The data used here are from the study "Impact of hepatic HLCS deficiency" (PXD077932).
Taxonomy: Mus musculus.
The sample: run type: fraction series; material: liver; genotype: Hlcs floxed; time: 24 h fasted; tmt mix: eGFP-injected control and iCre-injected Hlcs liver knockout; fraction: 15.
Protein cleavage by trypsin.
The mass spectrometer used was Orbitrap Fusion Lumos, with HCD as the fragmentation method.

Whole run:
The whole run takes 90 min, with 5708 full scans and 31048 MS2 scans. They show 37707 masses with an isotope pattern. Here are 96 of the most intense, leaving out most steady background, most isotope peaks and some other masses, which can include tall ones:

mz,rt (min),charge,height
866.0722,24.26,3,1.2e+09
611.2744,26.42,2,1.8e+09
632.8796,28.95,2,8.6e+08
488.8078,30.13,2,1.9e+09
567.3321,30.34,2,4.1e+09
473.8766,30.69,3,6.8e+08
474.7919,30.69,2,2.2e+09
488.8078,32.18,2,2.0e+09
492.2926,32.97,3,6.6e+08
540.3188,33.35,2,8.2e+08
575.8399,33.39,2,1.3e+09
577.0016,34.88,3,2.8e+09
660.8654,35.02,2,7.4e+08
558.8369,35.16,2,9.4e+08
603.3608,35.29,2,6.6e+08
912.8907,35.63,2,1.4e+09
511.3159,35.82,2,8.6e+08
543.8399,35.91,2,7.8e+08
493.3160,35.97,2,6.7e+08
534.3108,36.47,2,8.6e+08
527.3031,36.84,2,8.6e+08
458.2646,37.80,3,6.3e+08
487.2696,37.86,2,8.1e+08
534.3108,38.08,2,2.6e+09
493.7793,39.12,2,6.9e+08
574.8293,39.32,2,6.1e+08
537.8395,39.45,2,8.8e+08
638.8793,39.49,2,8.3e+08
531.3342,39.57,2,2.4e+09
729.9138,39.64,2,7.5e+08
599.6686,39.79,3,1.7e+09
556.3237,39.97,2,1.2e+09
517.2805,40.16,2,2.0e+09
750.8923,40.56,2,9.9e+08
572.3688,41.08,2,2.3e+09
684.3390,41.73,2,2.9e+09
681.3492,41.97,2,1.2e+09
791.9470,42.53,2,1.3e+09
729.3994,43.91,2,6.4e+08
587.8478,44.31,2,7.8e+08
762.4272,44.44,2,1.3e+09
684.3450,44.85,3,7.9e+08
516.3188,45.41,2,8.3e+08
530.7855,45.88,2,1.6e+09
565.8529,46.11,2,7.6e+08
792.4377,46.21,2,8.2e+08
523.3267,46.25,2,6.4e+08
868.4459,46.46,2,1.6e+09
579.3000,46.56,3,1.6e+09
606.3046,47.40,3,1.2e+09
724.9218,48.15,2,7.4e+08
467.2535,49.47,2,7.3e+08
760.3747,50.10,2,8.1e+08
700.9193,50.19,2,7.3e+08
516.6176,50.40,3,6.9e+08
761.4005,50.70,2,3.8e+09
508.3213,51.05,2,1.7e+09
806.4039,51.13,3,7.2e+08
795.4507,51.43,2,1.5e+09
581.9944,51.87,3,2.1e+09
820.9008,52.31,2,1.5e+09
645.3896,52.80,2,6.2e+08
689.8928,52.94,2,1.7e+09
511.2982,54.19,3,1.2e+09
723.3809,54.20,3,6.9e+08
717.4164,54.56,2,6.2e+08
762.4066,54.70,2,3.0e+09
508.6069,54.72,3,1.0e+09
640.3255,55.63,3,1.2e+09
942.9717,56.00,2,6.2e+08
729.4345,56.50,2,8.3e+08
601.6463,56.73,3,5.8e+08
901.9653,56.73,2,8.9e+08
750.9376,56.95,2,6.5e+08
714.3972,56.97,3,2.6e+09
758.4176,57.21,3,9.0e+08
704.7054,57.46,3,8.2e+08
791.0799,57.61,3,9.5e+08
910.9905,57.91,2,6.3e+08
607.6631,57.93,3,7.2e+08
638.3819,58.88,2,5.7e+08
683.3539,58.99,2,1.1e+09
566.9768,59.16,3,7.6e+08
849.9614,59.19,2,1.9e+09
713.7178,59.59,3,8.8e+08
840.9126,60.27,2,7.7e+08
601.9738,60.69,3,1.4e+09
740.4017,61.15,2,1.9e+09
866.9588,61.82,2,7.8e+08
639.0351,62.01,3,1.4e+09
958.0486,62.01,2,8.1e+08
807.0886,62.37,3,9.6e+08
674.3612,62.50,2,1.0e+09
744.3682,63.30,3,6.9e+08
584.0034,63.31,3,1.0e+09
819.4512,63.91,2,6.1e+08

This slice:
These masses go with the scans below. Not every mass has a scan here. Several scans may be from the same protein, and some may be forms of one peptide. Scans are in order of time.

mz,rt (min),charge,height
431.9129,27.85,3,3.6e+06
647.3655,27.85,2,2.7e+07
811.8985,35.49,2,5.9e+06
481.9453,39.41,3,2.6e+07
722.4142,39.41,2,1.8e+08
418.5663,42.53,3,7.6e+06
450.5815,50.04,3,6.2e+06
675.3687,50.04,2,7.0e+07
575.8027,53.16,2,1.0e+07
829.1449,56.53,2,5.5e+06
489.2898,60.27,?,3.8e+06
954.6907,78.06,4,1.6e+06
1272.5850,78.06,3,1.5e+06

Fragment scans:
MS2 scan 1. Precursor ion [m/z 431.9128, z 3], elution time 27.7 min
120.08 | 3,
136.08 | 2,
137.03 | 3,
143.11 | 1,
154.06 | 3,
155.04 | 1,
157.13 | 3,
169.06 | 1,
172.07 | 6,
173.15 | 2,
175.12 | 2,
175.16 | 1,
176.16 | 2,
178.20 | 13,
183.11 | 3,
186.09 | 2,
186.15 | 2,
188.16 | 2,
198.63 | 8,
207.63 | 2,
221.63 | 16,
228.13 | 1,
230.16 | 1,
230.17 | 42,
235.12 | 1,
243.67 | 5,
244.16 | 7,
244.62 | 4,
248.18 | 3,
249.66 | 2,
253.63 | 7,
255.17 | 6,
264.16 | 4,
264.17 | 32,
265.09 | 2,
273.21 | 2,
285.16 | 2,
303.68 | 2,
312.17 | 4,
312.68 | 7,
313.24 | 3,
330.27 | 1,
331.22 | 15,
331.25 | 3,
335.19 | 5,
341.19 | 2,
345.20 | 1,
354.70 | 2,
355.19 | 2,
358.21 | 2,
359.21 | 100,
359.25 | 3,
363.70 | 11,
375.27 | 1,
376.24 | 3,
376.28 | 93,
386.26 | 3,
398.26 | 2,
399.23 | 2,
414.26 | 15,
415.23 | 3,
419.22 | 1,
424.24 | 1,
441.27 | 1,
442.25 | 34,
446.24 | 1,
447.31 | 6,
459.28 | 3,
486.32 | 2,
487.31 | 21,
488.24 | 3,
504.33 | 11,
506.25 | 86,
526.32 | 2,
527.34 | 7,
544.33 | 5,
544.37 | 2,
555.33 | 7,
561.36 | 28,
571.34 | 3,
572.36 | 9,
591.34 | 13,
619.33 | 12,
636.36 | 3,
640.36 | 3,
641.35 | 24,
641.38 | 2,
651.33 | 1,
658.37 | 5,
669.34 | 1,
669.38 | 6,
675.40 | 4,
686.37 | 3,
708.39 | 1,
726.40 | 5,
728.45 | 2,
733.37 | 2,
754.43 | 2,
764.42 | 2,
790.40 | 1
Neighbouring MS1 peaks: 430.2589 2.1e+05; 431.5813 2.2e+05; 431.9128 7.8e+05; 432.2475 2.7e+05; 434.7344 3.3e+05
Ions assigned:
y1 376.28
y2 504.33
y3 561.36
y4 675.40
b1 359.21
b2 506.25
b3 619.33
b4 733.37
b5 790.40
y1-NH3 359.25
y2-H2O 486.32
y2-NH3 487.31
y2-NH3++ 244.16
y3-NH3 544.33
y4-NH3 658.37
b2-CH4SO 442.25
b2-H2O 488.24
b3-CH4SO 555.33
b4-CH4SO 669.38
b5-CH4SO 726.40
a1 331.22
a3 591.34
NG internal 172.07
GQ internal 186.09
LN internal 228.13
LNG internal 285.16
cleaved tag 230.17
Possible sequences:
1. [TMT6plex]-EM[Oxidation]LNGQK[TMT6plex] (confidence 99%)
From: Glycerol-3-phosphate dehydrogenase [NAD(+)], cytoplasmic (Gpd1, P13707)

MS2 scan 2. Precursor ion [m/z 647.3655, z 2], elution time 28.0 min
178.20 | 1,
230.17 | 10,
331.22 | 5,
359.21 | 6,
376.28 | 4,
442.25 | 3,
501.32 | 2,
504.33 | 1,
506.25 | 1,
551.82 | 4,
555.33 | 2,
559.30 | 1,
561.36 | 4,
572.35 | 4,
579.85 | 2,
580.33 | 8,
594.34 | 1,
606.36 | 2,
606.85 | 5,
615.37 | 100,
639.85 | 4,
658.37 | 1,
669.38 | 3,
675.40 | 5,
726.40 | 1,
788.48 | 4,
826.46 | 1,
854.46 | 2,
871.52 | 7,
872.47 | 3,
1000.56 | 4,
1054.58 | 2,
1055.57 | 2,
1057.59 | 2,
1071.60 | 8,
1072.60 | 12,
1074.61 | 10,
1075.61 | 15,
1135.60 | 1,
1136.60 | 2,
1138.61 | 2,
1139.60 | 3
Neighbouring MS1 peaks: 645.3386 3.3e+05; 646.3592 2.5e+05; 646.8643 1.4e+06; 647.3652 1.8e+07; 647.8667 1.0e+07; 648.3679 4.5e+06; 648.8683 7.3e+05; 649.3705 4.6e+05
Same neutral mass as scan 1, in a different charge state and at about the same time. Recurring here: that scan's b1, b2, y1, y2, y3 and y4.
Ions assigned:
y1 376.28
y2 504.33
y3 561.36
y4 675.40
y5 788.48
b1 359.21
b2 506.25
y4-NH3 658.37
y6-CH4SO 871.52
b2-CH4SO 442.25
b3-CH4SO 555.33
b4-CH4SO 669.38
b5-CH4SO 726.40
b6-CH4SO 854.46
a1 331.22
precursor-CH4SO++ 615.37
cleaved tag 230.17
Possible sequences:
1. [TMT6plex]-EM[Oxidation]LNGQK[TMT6plex] (confidence 90%)
From: Glycerol-3-phosphate dehydrogenase [NAD(+)], cytoplasmic (Gpd1, P13707)

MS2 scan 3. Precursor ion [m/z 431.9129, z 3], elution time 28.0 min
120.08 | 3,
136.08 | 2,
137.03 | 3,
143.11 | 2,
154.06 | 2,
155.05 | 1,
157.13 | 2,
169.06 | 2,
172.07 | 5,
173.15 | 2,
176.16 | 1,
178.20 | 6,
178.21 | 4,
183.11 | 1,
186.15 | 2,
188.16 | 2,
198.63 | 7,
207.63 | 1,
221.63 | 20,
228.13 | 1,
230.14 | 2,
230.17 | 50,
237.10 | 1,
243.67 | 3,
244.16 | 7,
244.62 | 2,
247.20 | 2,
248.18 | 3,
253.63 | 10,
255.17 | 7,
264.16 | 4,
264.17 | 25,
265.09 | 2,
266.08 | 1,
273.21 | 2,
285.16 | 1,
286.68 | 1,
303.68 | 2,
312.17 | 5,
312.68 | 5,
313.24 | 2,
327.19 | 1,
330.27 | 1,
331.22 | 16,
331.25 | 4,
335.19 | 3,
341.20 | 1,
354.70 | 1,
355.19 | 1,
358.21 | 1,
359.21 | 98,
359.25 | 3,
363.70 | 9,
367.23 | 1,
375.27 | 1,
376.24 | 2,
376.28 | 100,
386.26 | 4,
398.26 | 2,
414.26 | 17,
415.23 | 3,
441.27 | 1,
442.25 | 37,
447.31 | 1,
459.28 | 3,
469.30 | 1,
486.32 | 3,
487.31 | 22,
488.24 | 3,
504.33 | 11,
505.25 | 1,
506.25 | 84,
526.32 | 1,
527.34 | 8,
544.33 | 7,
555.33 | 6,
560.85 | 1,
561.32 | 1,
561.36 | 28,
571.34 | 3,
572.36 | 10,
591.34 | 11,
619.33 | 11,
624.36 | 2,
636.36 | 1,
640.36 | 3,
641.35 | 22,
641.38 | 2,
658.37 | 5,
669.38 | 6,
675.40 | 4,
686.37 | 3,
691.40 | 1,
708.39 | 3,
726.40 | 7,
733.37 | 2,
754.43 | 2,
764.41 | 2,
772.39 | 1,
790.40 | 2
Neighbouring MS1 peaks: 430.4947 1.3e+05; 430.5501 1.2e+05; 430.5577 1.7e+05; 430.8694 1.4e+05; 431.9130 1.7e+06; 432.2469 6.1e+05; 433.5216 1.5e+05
Same precursor as scan 1 and at about the same time. Recurring here: that scan's b2, b3, b4, b5, y1, y2, y3 and y4.
Ions assigned:
y1 376.28
y2 504.33
y3 561.36
y4 675.40
b1 359.21
b2 506.25
b3 619.33
b4 733.37
b5 790.40
y1-NH3 359.25
y2-H2O 486.32
y2-NH3 487.31
y2-NH3++ 244.16
y3-NH3 544.33
y4-NH3 658.37
b2-CH4SO 442.25
b2-H2O 488.24
b3-CH4SO 555.33
b4-CH4SO 669.38
b5-CH4SO 726.40
b5-H2O 772.39
a1 331.22
a3 591.34
NG internal 172.07
LN internal 228.13
LNG internal 285.16
cleaved tag 230.17
Possible sequences:
1. [TMT6plex]-EM[Oxidation]LNGQK[TMT6plex] (confidence 99%)
From: Glycerol-3-phosphate dehydrogenase [NAD(+)], cytoplasmic (Gpd1, P13707)

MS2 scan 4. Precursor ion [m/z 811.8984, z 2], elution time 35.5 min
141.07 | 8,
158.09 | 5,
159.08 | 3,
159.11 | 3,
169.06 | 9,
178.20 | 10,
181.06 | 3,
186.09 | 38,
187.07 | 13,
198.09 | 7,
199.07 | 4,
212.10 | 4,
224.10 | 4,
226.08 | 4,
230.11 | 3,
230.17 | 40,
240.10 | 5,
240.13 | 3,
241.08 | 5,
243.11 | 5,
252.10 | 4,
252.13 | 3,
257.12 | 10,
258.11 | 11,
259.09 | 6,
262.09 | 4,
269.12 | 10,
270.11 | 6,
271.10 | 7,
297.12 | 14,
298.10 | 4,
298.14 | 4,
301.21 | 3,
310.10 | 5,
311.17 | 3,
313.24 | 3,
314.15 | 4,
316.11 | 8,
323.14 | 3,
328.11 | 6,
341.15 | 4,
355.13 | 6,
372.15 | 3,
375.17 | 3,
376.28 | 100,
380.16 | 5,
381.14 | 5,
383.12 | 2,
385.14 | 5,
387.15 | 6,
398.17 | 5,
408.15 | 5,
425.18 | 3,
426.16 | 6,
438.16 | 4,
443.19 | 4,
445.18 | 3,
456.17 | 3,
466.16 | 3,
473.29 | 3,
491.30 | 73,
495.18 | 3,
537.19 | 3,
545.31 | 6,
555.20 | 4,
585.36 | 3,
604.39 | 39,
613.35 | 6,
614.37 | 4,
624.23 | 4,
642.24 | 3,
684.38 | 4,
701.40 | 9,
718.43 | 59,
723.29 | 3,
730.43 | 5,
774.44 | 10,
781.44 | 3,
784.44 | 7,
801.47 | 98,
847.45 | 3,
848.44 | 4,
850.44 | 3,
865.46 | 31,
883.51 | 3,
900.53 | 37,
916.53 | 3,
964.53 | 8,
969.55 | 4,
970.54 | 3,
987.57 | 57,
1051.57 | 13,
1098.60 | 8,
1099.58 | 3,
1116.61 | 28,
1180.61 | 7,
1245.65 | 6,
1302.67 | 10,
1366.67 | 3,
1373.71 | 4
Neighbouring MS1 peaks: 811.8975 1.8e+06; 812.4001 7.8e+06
Ions assigned:
y1 376.28
y2 491.30
y3 604.39
y4 718.43
y5 865.46
y6 964.53
y7 1051.57
y8 1180.61
y10 1366.67
b2 186.09
b3 257.12
b4 314.15
b5 443.19
y2-H2O 473.29
y4-NH3 701.40
y5-CH4SO 801.47
y5-H2O 847.45
y5-NH3 848.44
y6-CH4SO 900.53
y7-CH4SO 987.57
y8-CH4SO 1116.61
y9-CH4SO 1245.65
y10-CH4SO 1302.67
y11-CH4SO 1373.71
b2-NH3 169.06
b3-NH3 240.10
b4-NH3 297.12
b5-H2O 425.18
b5-NH3 426.16
b6-NH3 555.20
b7-NH3 642.24
a2 158.09
GE-CO internal 159.08
GE internal 187.07
EE-H2O internal 241.08
NAG internal 243.11
AGE internal 258.11
EE internal 259.09
M[Oxidation]N internal 262.09
GEE-H2O internal 298.10
GEE internal 316.11
NAGE internal 372.15
M[Oxidation]NL internal 375.17
AGEE internal 387.15
cleaved tag 230.17
Possible sequences:
1. ANAGEESVM[Oxidation]NLDK[TMT6plex] (confidence 99%)
From: Succinate dehydrogenase [ubiquinone] flavoprotein subunit, mitochondrial (Sdha, Q8K2B3)

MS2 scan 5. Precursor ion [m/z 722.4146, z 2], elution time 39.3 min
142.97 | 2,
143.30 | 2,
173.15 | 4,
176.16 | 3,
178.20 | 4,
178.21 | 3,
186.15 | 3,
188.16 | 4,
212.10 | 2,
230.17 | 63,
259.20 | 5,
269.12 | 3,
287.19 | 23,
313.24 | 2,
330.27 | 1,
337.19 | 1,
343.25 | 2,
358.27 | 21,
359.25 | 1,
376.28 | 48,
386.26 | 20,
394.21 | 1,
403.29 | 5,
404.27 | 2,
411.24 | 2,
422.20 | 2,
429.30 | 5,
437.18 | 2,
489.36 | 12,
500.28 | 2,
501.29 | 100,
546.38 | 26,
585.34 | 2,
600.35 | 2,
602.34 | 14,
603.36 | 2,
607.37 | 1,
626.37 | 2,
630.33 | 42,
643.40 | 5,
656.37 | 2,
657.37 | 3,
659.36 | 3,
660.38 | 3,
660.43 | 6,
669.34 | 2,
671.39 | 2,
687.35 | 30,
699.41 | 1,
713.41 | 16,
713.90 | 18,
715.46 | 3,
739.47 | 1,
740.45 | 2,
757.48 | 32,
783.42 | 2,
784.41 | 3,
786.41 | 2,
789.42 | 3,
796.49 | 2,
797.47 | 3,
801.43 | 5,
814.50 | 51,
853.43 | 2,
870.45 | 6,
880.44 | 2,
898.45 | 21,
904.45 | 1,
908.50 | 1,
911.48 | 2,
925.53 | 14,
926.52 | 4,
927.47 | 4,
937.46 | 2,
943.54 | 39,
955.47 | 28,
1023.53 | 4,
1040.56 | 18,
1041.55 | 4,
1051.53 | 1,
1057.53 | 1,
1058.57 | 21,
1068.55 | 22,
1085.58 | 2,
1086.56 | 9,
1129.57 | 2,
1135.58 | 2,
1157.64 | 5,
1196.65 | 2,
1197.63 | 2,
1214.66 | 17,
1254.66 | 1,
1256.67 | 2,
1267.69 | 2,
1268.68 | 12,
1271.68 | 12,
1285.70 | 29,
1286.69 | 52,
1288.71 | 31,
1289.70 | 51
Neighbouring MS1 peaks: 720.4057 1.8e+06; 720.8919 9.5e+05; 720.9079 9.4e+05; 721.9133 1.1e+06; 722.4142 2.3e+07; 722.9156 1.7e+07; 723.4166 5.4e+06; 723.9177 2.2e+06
Ions assigned:
y1 376.28
y2 489.36
y3 546.38
y4 660.43
y5 757.48
y6 814.50
y7 943.54
y8 1058.57
y9 1157.64
b1 287.19
b2 386.26
b3 501.29
b4 630.33
b5 687.35
b6 784.41
b7 898.45
b8 955.47
b9 1068.55
y1-NH3 359.25
y4-NH3 643.40
y5-NH3 740.45
y6-NH3 797.47
y7-H2O 925.53
y7-NH3 926.52
y8-H2O 1040.56
y8-NH3 1041.55
b5-H2O 669.34
b7-H2O 880.44
b8-H2O 937.46
b9-NH3 1051.53
a1 259.20
a2 358.27
a4 602.34
a5 659.36
a7 870.45
a8 927.47
precursor-H2O++ 713.41
precursor-NH3++ 713.90
PN internal 212.10
GPN internal 269.12
cleaved tag 230.17
Possible sequences:
1. [TMT6plex]-GVDEGPNGLK[TMT6plex] (confidence 99%)
From: Glycerol-3-phosphate dehydrogenase [NAD(+)], cytoplasmic (Gpd1, P13707)

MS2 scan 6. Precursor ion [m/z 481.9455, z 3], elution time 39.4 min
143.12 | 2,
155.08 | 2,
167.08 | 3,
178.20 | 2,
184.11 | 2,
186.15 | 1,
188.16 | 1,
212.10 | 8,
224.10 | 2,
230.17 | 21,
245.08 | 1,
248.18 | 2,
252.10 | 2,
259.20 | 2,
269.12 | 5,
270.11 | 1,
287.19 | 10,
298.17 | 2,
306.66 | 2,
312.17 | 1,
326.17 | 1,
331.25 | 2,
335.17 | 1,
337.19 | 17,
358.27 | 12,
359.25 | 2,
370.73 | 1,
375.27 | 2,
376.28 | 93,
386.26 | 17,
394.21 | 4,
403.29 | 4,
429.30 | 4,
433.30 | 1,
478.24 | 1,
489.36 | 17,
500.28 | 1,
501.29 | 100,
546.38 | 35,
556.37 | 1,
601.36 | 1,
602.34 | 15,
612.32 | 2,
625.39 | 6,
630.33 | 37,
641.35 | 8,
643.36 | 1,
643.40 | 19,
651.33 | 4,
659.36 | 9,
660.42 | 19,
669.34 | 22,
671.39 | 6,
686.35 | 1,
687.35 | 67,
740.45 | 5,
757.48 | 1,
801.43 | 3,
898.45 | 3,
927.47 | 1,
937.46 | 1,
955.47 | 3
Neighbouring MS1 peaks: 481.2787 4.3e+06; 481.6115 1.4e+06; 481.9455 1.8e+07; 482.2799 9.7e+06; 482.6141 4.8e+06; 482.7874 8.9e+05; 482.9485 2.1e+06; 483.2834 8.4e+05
Same neutral mass as scan 5, at another charge and at about the same time. Shared peaks include that scan's b5, b7, b8, y1, y2, y3, y4 and y5.
Ions assigned:
y1 376.28
y2 489.36
y3 546.38
y4 660.42
y5 757.48
b1 287.19
b2 386.26
b3 501.29
b4 630.33
b5 687.35
b7 898.45
b8 955.47
y1-NH3 359.25
y4-NH3 643.40
y5-NH3 740.45
y5-NH3++ 370.73
b4-H2O 612.32
b5-H2O 669.34
b8-H2O 937.46
a1 259.20
a2 358.27
a4 602.34
a5 659.36
a8 927.47
GP internal 155.08
PN-CO internal 184.11
PN internal 212.10
DE internal 245.08
GPN internal 269.12
cleaved tag 230.17
Possible sequences:
1. [TMT6plex]-GVDEGPNGLK[TMT6plex] (confidence 99%)
From: Glycerol-3-phosphate dehydrogenase [NAD(+)], cytoplasmic (Gpd1, P13707)

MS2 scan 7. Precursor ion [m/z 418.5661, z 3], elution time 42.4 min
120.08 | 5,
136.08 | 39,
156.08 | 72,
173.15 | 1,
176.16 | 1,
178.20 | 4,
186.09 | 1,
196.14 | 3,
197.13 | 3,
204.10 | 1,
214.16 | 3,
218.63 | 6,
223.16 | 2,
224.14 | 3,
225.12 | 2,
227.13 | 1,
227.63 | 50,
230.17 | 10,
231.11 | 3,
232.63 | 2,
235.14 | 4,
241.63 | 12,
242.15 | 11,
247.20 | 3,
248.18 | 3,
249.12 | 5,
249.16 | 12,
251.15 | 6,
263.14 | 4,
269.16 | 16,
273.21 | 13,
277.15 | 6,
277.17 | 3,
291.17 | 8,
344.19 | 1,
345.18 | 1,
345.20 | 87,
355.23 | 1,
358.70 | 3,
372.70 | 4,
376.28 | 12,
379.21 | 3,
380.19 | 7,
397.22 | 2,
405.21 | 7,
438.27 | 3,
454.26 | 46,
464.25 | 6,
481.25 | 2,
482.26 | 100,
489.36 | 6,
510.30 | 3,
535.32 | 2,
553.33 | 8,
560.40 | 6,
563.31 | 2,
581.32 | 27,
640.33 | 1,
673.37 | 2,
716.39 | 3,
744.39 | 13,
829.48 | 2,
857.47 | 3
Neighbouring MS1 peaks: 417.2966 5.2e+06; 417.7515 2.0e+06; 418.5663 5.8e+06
Ions assigned:
y1 156.08
y2 269.16
y3 397.22
y4 510.30
y5 673.37
b1 345.20
b2 482.26
b2++ 241.63
b3 581.32
b3++ 291.17
b4 744.39
b4++ 372.70
b5 857.47
y2-H2O 251.15
y3-H2O 379.21
y3-NH3 380.19
b2-H2O 464.25
b2-H2O++ 232.63
b3-H2O 563.31
a2 454.26
a3 553.33
a4 716.39
a5 829.48
LQ-CO internal 214.16
VY-CO internal 235.14
LQ internal 242.15
YL-CO internal 249.16
VY internal 263.14
YL internal 277.15
LQL internal 355.23
YLQ internal 405.21
immonium Y 136.08
cleaved tag 230.17
Possible sequences:
1. [TMT6plex]-DHVYLQLH (confidence 99%)
From: Succinate dehydrogenase [ubiquinone] flavoprotein subunit, mitochondrial (Sdha, Q8K2B3)

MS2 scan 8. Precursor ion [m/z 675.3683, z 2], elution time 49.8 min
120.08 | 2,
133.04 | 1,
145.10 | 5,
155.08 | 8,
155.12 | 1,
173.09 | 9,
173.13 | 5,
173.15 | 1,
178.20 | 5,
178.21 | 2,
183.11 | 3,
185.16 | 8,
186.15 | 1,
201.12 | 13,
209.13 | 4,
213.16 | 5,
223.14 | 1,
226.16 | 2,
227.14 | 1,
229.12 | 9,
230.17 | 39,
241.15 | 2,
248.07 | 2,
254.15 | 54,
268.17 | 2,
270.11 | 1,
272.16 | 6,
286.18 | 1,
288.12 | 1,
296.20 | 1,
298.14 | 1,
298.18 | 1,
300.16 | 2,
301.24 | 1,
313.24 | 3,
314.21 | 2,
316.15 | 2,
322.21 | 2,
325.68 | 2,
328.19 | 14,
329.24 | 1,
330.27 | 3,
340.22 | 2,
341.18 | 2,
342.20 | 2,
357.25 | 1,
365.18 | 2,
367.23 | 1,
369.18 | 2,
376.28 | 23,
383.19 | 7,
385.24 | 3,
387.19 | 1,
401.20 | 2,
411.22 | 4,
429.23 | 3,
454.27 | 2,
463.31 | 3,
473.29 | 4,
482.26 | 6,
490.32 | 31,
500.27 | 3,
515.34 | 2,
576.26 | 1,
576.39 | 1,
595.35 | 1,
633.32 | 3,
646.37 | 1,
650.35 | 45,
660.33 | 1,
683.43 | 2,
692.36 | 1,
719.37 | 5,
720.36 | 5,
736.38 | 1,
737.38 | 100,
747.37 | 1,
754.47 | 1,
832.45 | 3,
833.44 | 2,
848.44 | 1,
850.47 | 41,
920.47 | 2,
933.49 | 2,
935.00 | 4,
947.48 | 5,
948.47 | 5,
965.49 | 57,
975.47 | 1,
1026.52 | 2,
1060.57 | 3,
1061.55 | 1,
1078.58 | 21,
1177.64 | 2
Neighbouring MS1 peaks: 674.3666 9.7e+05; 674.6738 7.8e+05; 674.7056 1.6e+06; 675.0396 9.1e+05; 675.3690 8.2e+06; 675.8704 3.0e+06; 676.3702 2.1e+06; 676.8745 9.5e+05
Ions assigned:
y1 376.28
y2 490.32
y3 650.35
y4 737.38
y5 850.47
y6 965.49
y7 1078.58
y8 1177.64
b2 173.09
b3 272.16
b4 385.24
b5 500.27
y2-NH3 473.29
y3-NH3 633.32
y4-H2O 719.37
y4-NH3 720.36
y5-H2O 832.45
y5-NH3 833.44
y6-H2O 947.48
y6-NH3 948.47
y7-H2O 1060.57
y7-NH3 1061.55
b2-H2O 155.08
b3-H2O 254.15
b4-H2O 367.23
b5-H2O 482.26
b6-H2O 595.35
a2 145.10
a4 357.25
TV-CO internal 173.13
TV-H2O internal 183.11
VL-CO internal 185.16
TV internal 201.12
VL internal 213.16
LD internal 229.12
SC[Carbamidomethyl] internal 248.07
TVL-H2O internal 296.20
DLS-H2O internal 298.14
TVL internal 314.21
DLS internal 316.15
VLD internal 328.19
LDL internal 342.20
TVLD internal 429.23
immonium C(cam) 133.04
cleaved tag 230.17
Possible sequences:
1. ATVLDLSC[Carbamidomethyl]NK[TMT6plex] (confidence 99%)
From: Leucine-rich repeat-containing protein 59 (Lrrc59, Q922Q8)

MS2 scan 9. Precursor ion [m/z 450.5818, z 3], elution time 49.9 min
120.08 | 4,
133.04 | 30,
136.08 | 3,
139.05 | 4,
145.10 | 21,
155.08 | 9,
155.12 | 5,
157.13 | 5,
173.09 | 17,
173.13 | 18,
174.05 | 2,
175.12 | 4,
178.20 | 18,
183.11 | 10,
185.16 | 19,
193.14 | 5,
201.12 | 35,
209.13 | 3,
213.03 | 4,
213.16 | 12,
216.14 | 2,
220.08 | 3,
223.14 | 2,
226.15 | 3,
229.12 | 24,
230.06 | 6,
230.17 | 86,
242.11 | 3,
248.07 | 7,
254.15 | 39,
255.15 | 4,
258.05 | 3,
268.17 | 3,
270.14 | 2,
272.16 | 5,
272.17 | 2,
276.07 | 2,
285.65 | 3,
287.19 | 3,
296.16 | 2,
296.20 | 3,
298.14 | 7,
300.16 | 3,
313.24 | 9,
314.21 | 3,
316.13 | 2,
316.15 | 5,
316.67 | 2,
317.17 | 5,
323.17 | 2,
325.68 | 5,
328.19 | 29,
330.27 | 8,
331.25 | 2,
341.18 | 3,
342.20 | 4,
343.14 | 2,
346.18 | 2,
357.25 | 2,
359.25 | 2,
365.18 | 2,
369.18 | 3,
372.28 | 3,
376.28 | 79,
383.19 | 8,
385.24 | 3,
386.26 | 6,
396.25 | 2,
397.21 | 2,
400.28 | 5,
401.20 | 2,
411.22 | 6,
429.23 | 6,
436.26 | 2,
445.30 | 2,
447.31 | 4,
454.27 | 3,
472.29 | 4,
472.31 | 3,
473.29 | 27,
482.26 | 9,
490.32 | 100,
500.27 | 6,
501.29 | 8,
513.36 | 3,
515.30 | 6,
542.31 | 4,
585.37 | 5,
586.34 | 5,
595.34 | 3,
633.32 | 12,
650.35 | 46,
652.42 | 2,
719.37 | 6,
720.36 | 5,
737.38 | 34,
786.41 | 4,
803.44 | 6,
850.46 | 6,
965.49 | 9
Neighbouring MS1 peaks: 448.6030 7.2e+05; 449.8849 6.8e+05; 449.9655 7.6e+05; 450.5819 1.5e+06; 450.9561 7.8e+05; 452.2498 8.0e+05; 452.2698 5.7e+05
The same neutral mass as scan 8, in a different charge state and at about the same time. The peaks in common include that scan's b4, b5, y1, y2, y3, y4, y5 and y6.
Ions assigned:
y1 376.28
y2 490.32
y3 650.35
y3++ 325.68
y4 737.38
y5 850.46
y6 965.49
b2 173.09
b3 272.16
b4 385.24
b5 500.27
y1-NH3 359.25
y2-H2O 472.31
y2-NH3 473.29
y3-NH3 633.32
y3-NH3++ 317.17
y4-H2O 719.37
y4-NH3 720.36
b2-H2O 155.08
b3-H2O 254.15
b5-H2O 482.26
b6-H2O 595.34
a2 145.10
a4 357.25
TV-CO internal 173.13
TV-H2O internal 183.11
VL-CO internal 185.16
TV internal 201.12
VL internal 213.16
SC[Carbamidomethyl]-CO internal 220.08
LD internal 229.12
SC[Carbamidomethyl]-H2O internal 230.06
SC[Carbamidomethyl] internal 248.07
TVL-H2O internal 296.20
DLS-H2O internal 298.14
TVL internal 314.21
DLS internal 316.15
VLD internal 328.19
LDL internal 342.20
TVLD internal 429.23
immonium C(cam) 133.04
cleaved tag 230.17
Possible sequences:
1. ATVLDLSC[Carbamidomethyl]NK[TMT6plex] (confidence 99%)
From: Leucine-rich repeat-containing protein 59 (Lrrc59, Q922Q8)

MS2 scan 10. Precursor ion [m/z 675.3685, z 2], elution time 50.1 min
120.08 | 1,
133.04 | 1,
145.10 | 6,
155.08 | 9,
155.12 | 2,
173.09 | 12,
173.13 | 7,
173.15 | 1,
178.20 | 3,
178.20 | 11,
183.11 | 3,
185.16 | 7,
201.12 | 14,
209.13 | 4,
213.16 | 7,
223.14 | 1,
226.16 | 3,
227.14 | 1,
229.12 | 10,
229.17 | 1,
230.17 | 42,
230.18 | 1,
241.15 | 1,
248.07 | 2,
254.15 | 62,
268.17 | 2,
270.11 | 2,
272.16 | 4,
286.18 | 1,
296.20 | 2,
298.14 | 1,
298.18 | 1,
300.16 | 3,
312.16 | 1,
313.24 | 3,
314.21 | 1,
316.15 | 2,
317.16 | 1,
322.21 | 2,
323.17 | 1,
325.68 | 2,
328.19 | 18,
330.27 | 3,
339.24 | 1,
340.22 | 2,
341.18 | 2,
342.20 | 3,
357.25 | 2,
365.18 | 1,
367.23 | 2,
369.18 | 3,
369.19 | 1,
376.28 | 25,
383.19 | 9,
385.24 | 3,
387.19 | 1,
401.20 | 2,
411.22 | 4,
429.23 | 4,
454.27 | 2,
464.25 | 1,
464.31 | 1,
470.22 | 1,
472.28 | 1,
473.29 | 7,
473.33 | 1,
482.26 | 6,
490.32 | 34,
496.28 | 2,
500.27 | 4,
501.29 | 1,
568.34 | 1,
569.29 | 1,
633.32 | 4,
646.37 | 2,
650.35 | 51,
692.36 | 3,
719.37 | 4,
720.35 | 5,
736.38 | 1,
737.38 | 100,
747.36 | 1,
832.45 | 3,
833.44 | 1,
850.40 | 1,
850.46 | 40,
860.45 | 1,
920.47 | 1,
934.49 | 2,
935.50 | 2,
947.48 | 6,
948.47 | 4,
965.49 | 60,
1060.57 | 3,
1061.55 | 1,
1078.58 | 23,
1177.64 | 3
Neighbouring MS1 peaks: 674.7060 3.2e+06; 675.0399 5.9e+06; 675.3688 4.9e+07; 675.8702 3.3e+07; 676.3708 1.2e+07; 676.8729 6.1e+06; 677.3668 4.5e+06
Same precursor as scan 8 and at about the same time. The peaks in common include scan 8's y1, y2, y3, y4, y5, y6, y7 and y8.
Ions assigned:
y1 376.28
y2 490.32
y3 650.35
y4 737.38
y5 850.46
y6 965.49
y7 1078.58
y8 1177.64
b2 173.09
b3 272.16
b4 385.24
b5 500.27
y2-NH3 473.29
y3-NH3 633.32
y4-H2O 719.37
y4-NH3 720.35
y5-H2O 832.45
y5-NH3 833.44
y6-H2O 947.48
y6-NH3 948.47
y7-H2O 1060.57
y7-NH3 1061.55
b2-H2O 155.08
b3-H2O 254.15
b4-H2O 367.23
b5-H2O 482.26
a2 145.10
a4 357.25
a5 472.28
TV-CO internal 173.13
TV-H2O internal 183.11
VL-CO internal 185.16
TV internal 201.12
VL internal 213.16
LD internal 229.12
SC[Carbamidomethyl] internal 248.07
TVL-H2O internal 296.20
DLS-H2O internal 298.14
TVL internal 314.21
DLS internal 316.15
VLD internal 328.19
LDL internal 342.20
TVLD internal 429.23
immonium C(cam) 133.04
cleaved tag 230.17
Possible sequences:
1. ATVLDLSC[Carbamidomethyl]NK[TMT6plex] (confidence 99%)
From: Leucine-rich repeat-containing protein 59 (Lrrc59, Q922Q8)

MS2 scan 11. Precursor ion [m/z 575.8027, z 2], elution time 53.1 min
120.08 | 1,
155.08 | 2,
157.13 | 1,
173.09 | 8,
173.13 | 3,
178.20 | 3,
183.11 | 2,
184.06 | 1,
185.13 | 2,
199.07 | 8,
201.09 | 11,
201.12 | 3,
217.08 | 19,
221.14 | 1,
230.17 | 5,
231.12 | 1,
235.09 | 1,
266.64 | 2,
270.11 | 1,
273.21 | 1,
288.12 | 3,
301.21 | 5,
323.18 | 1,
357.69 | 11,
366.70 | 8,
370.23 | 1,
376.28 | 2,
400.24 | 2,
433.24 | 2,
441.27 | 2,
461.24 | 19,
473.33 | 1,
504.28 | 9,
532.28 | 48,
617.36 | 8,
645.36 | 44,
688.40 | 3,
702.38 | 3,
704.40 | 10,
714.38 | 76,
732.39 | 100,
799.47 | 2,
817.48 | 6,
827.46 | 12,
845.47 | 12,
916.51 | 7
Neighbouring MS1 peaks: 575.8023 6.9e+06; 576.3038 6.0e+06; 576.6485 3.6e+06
Ions assigned:
y2 235.09
b1 301.21
b2 461.24
b3 532.28
b4 645.36
b5 732.39
b6 845.47
b7 916.51
y2-H2O 217.08
y3-H2O 288.12
b5-H2O 714.38
b6-H2O 827.46
a1 273.21
a2 433.24
a3 504.28
a4 617.36
a5 704.40
a6 817.48
AL-CO internal 157.13
AE-CO internal 173.09
LS-CO internal 173.13
LS-H2O internal 183.11
AL internal 185.13
AE internal 201.09
LS internal 201.12
cleaved tag 230.17
Possible sequences:
1. [TMT6plex]-AC[Carbamidomethyl]ALSIAES (confidence 99%)
From: Succinate dehydrogenase [ubiquinone] flavoprotein subunit, mitochondrial (Sdha, Q8K2B3)

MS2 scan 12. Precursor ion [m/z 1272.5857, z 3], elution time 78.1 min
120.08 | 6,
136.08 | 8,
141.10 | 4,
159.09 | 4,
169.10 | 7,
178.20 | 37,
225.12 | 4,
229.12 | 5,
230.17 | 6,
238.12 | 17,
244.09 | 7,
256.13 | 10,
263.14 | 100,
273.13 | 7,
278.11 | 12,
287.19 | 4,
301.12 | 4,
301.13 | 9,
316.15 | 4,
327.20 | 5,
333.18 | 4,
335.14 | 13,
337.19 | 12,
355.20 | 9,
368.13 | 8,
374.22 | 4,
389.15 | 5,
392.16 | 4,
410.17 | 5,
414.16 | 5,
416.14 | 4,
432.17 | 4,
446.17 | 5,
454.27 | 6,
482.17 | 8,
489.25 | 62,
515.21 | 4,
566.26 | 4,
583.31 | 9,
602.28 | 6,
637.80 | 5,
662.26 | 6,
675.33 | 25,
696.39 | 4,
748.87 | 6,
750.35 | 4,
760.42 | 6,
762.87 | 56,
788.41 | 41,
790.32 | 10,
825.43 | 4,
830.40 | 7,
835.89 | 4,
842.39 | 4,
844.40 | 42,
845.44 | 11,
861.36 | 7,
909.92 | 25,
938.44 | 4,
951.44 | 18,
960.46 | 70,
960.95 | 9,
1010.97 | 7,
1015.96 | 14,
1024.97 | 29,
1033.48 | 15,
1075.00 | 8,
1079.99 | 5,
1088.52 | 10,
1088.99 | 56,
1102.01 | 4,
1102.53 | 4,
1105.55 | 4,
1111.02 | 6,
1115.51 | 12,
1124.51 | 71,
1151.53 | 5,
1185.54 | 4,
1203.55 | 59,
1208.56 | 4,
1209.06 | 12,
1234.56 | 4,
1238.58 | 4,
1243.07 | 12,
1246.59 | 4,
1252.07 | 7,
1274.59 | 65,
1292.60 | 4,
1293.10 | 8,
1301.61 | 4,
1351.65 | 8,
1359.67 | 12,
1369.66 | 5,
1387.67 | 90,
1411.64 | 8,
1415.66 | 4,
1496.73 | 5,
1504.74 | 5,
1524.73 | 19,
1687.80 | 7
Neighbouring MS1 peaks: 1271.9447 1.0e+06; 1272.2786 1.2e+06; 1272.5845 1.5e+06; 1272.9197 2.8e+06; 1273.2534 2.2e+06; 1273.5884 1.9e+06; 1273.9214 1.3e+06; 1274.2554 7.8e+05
Ions assigned:
y2 263.14
y3 410.17
b1 287.19
b2 374.22
b3 489.25
b4 675.33
b5 788.41
b6 845.44
b7 960.46
b8 1088.52
b9 1203.55
b10 1274.59
b11 1387.67
b12 1524.73
b12++ 762.87
b13 1687.80
b13++ 844.40
b14++ 909.92
b16++ 1024.97
b17++ 1088.99
b18++ 1124.51
b20++ 1208.56
b21++ 1252.07
b22++ 1301.61
b24++ 1415.66
y3-H2O 392.16
y5-CH4SO 566.26
y14-CH4SO 1504.74
b9-H2O 1185.54
b11-H2O 1369.66
b15-H2O++ 951.44
b16-H2O++ 1015.96
b17-H2O++ 1079.99
b18-H2O++ 1115.51
b21-H2O++ 1243.07
b22-H2O++ 1292.60
b22-NH3++ 1293.10
a5 760.42
a10 1246.59
a11 1359.67
a12 1496.73
AP-CO internal 141.10
AP internal 169.10
VE internal 229.12
PAS-H2O internal 238.12
DQ internal 244.09
PAS internal 256.13
HY-CO internal 273.13
NY internal 278.11
HY internal 301.13
NYG internal 335.14
PASV internal 355.20
YGM[Oxidation] internal 368.13
SDW internal 389.15
GDQD internal 416.14
HYM internal 432.17
PASVV internal 454.27
NYGM[Oxidation] internal 482.17
PASVVE internal 583.31
immonium F 120.08
immonium Y 136.08
immonium W 159.09
cleaved tag 230.17
Possible sequences:
1. [TMT6plex]-GSDWLGDQDAIHYMTEQAPASVVELENYGM[Oxidation]PF (confidence 99%)
From: Succinate dehydrogenase [ubiquinone] flavoprotein subunit, mitochondrial (Sdha, Q8K2B3)

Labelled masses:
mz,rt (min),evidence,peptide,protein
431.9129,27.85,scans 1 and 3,[TMT6plex]-EM[Oxidation]LNGQK[TMT6plex],Gpd1
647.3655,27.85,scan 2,[TMT6plex]-EM[Oxidation]LNGQK[TMT6plex],Gpd1
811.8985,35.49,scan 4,ANAGEESVM[Oxidation]NLDK[TMT6plex],Sdha
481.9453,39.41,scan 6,[TMT6plex]-GVDEGPNGLK[TMT6plex],Gpd1
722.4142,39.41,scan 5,[TMT6plex]-GVDEGPNGLK[TMT6plex],Gpd1
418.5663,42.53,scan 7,[TMT6plex]-DHVYLQLH,Sdha
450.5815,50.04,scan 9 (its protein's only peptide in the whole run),ATVLDLSC[Carbamidomethyl]NK[TMT6plex],Lrrc59 (rests on one peptide)
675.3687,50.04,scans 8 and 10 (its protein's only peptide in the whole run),ATVLDLSC[Carbamidomethyl]NK[TMT6plex],Lrrc59 (rests on one peptide)
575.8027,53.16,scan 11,[TMT6plex]-AC[Carbamidomethyl]ALSIAES,Sdha
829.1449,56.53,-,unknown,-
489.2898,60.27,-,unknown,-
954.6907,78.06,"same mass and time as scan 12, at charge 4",[TMT6plex]-GSDWLGDQDAIHYMTEQAPASVVELENYGM[Oxidation]PF,Sdha
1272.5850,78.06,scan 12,[TMT6plex]-GSDWLGDQDAIHYMTEQAPASVVELENYGM[Oxidation]PF,Sdha

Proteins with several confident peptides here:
- Scans 1, 2, 3, 5 and 6: 2 peptides of Glycerol-3-phosphate dehydrogenase [NAD(+)], cytoplasmic (Gpd1, P13707). These scans cover residues 121-130 and 290-296 of its 349 residues.
- Scans 4, 7, 11 and 12: 4 peptides of Succinate dehydrogenase [ubiquinone] flavoprotein subunit, mitochondrial (Sdha, Q8K2B3). These scans cover residues 129-160, 362-369, 466-474 and 486-498 of its 664 residues.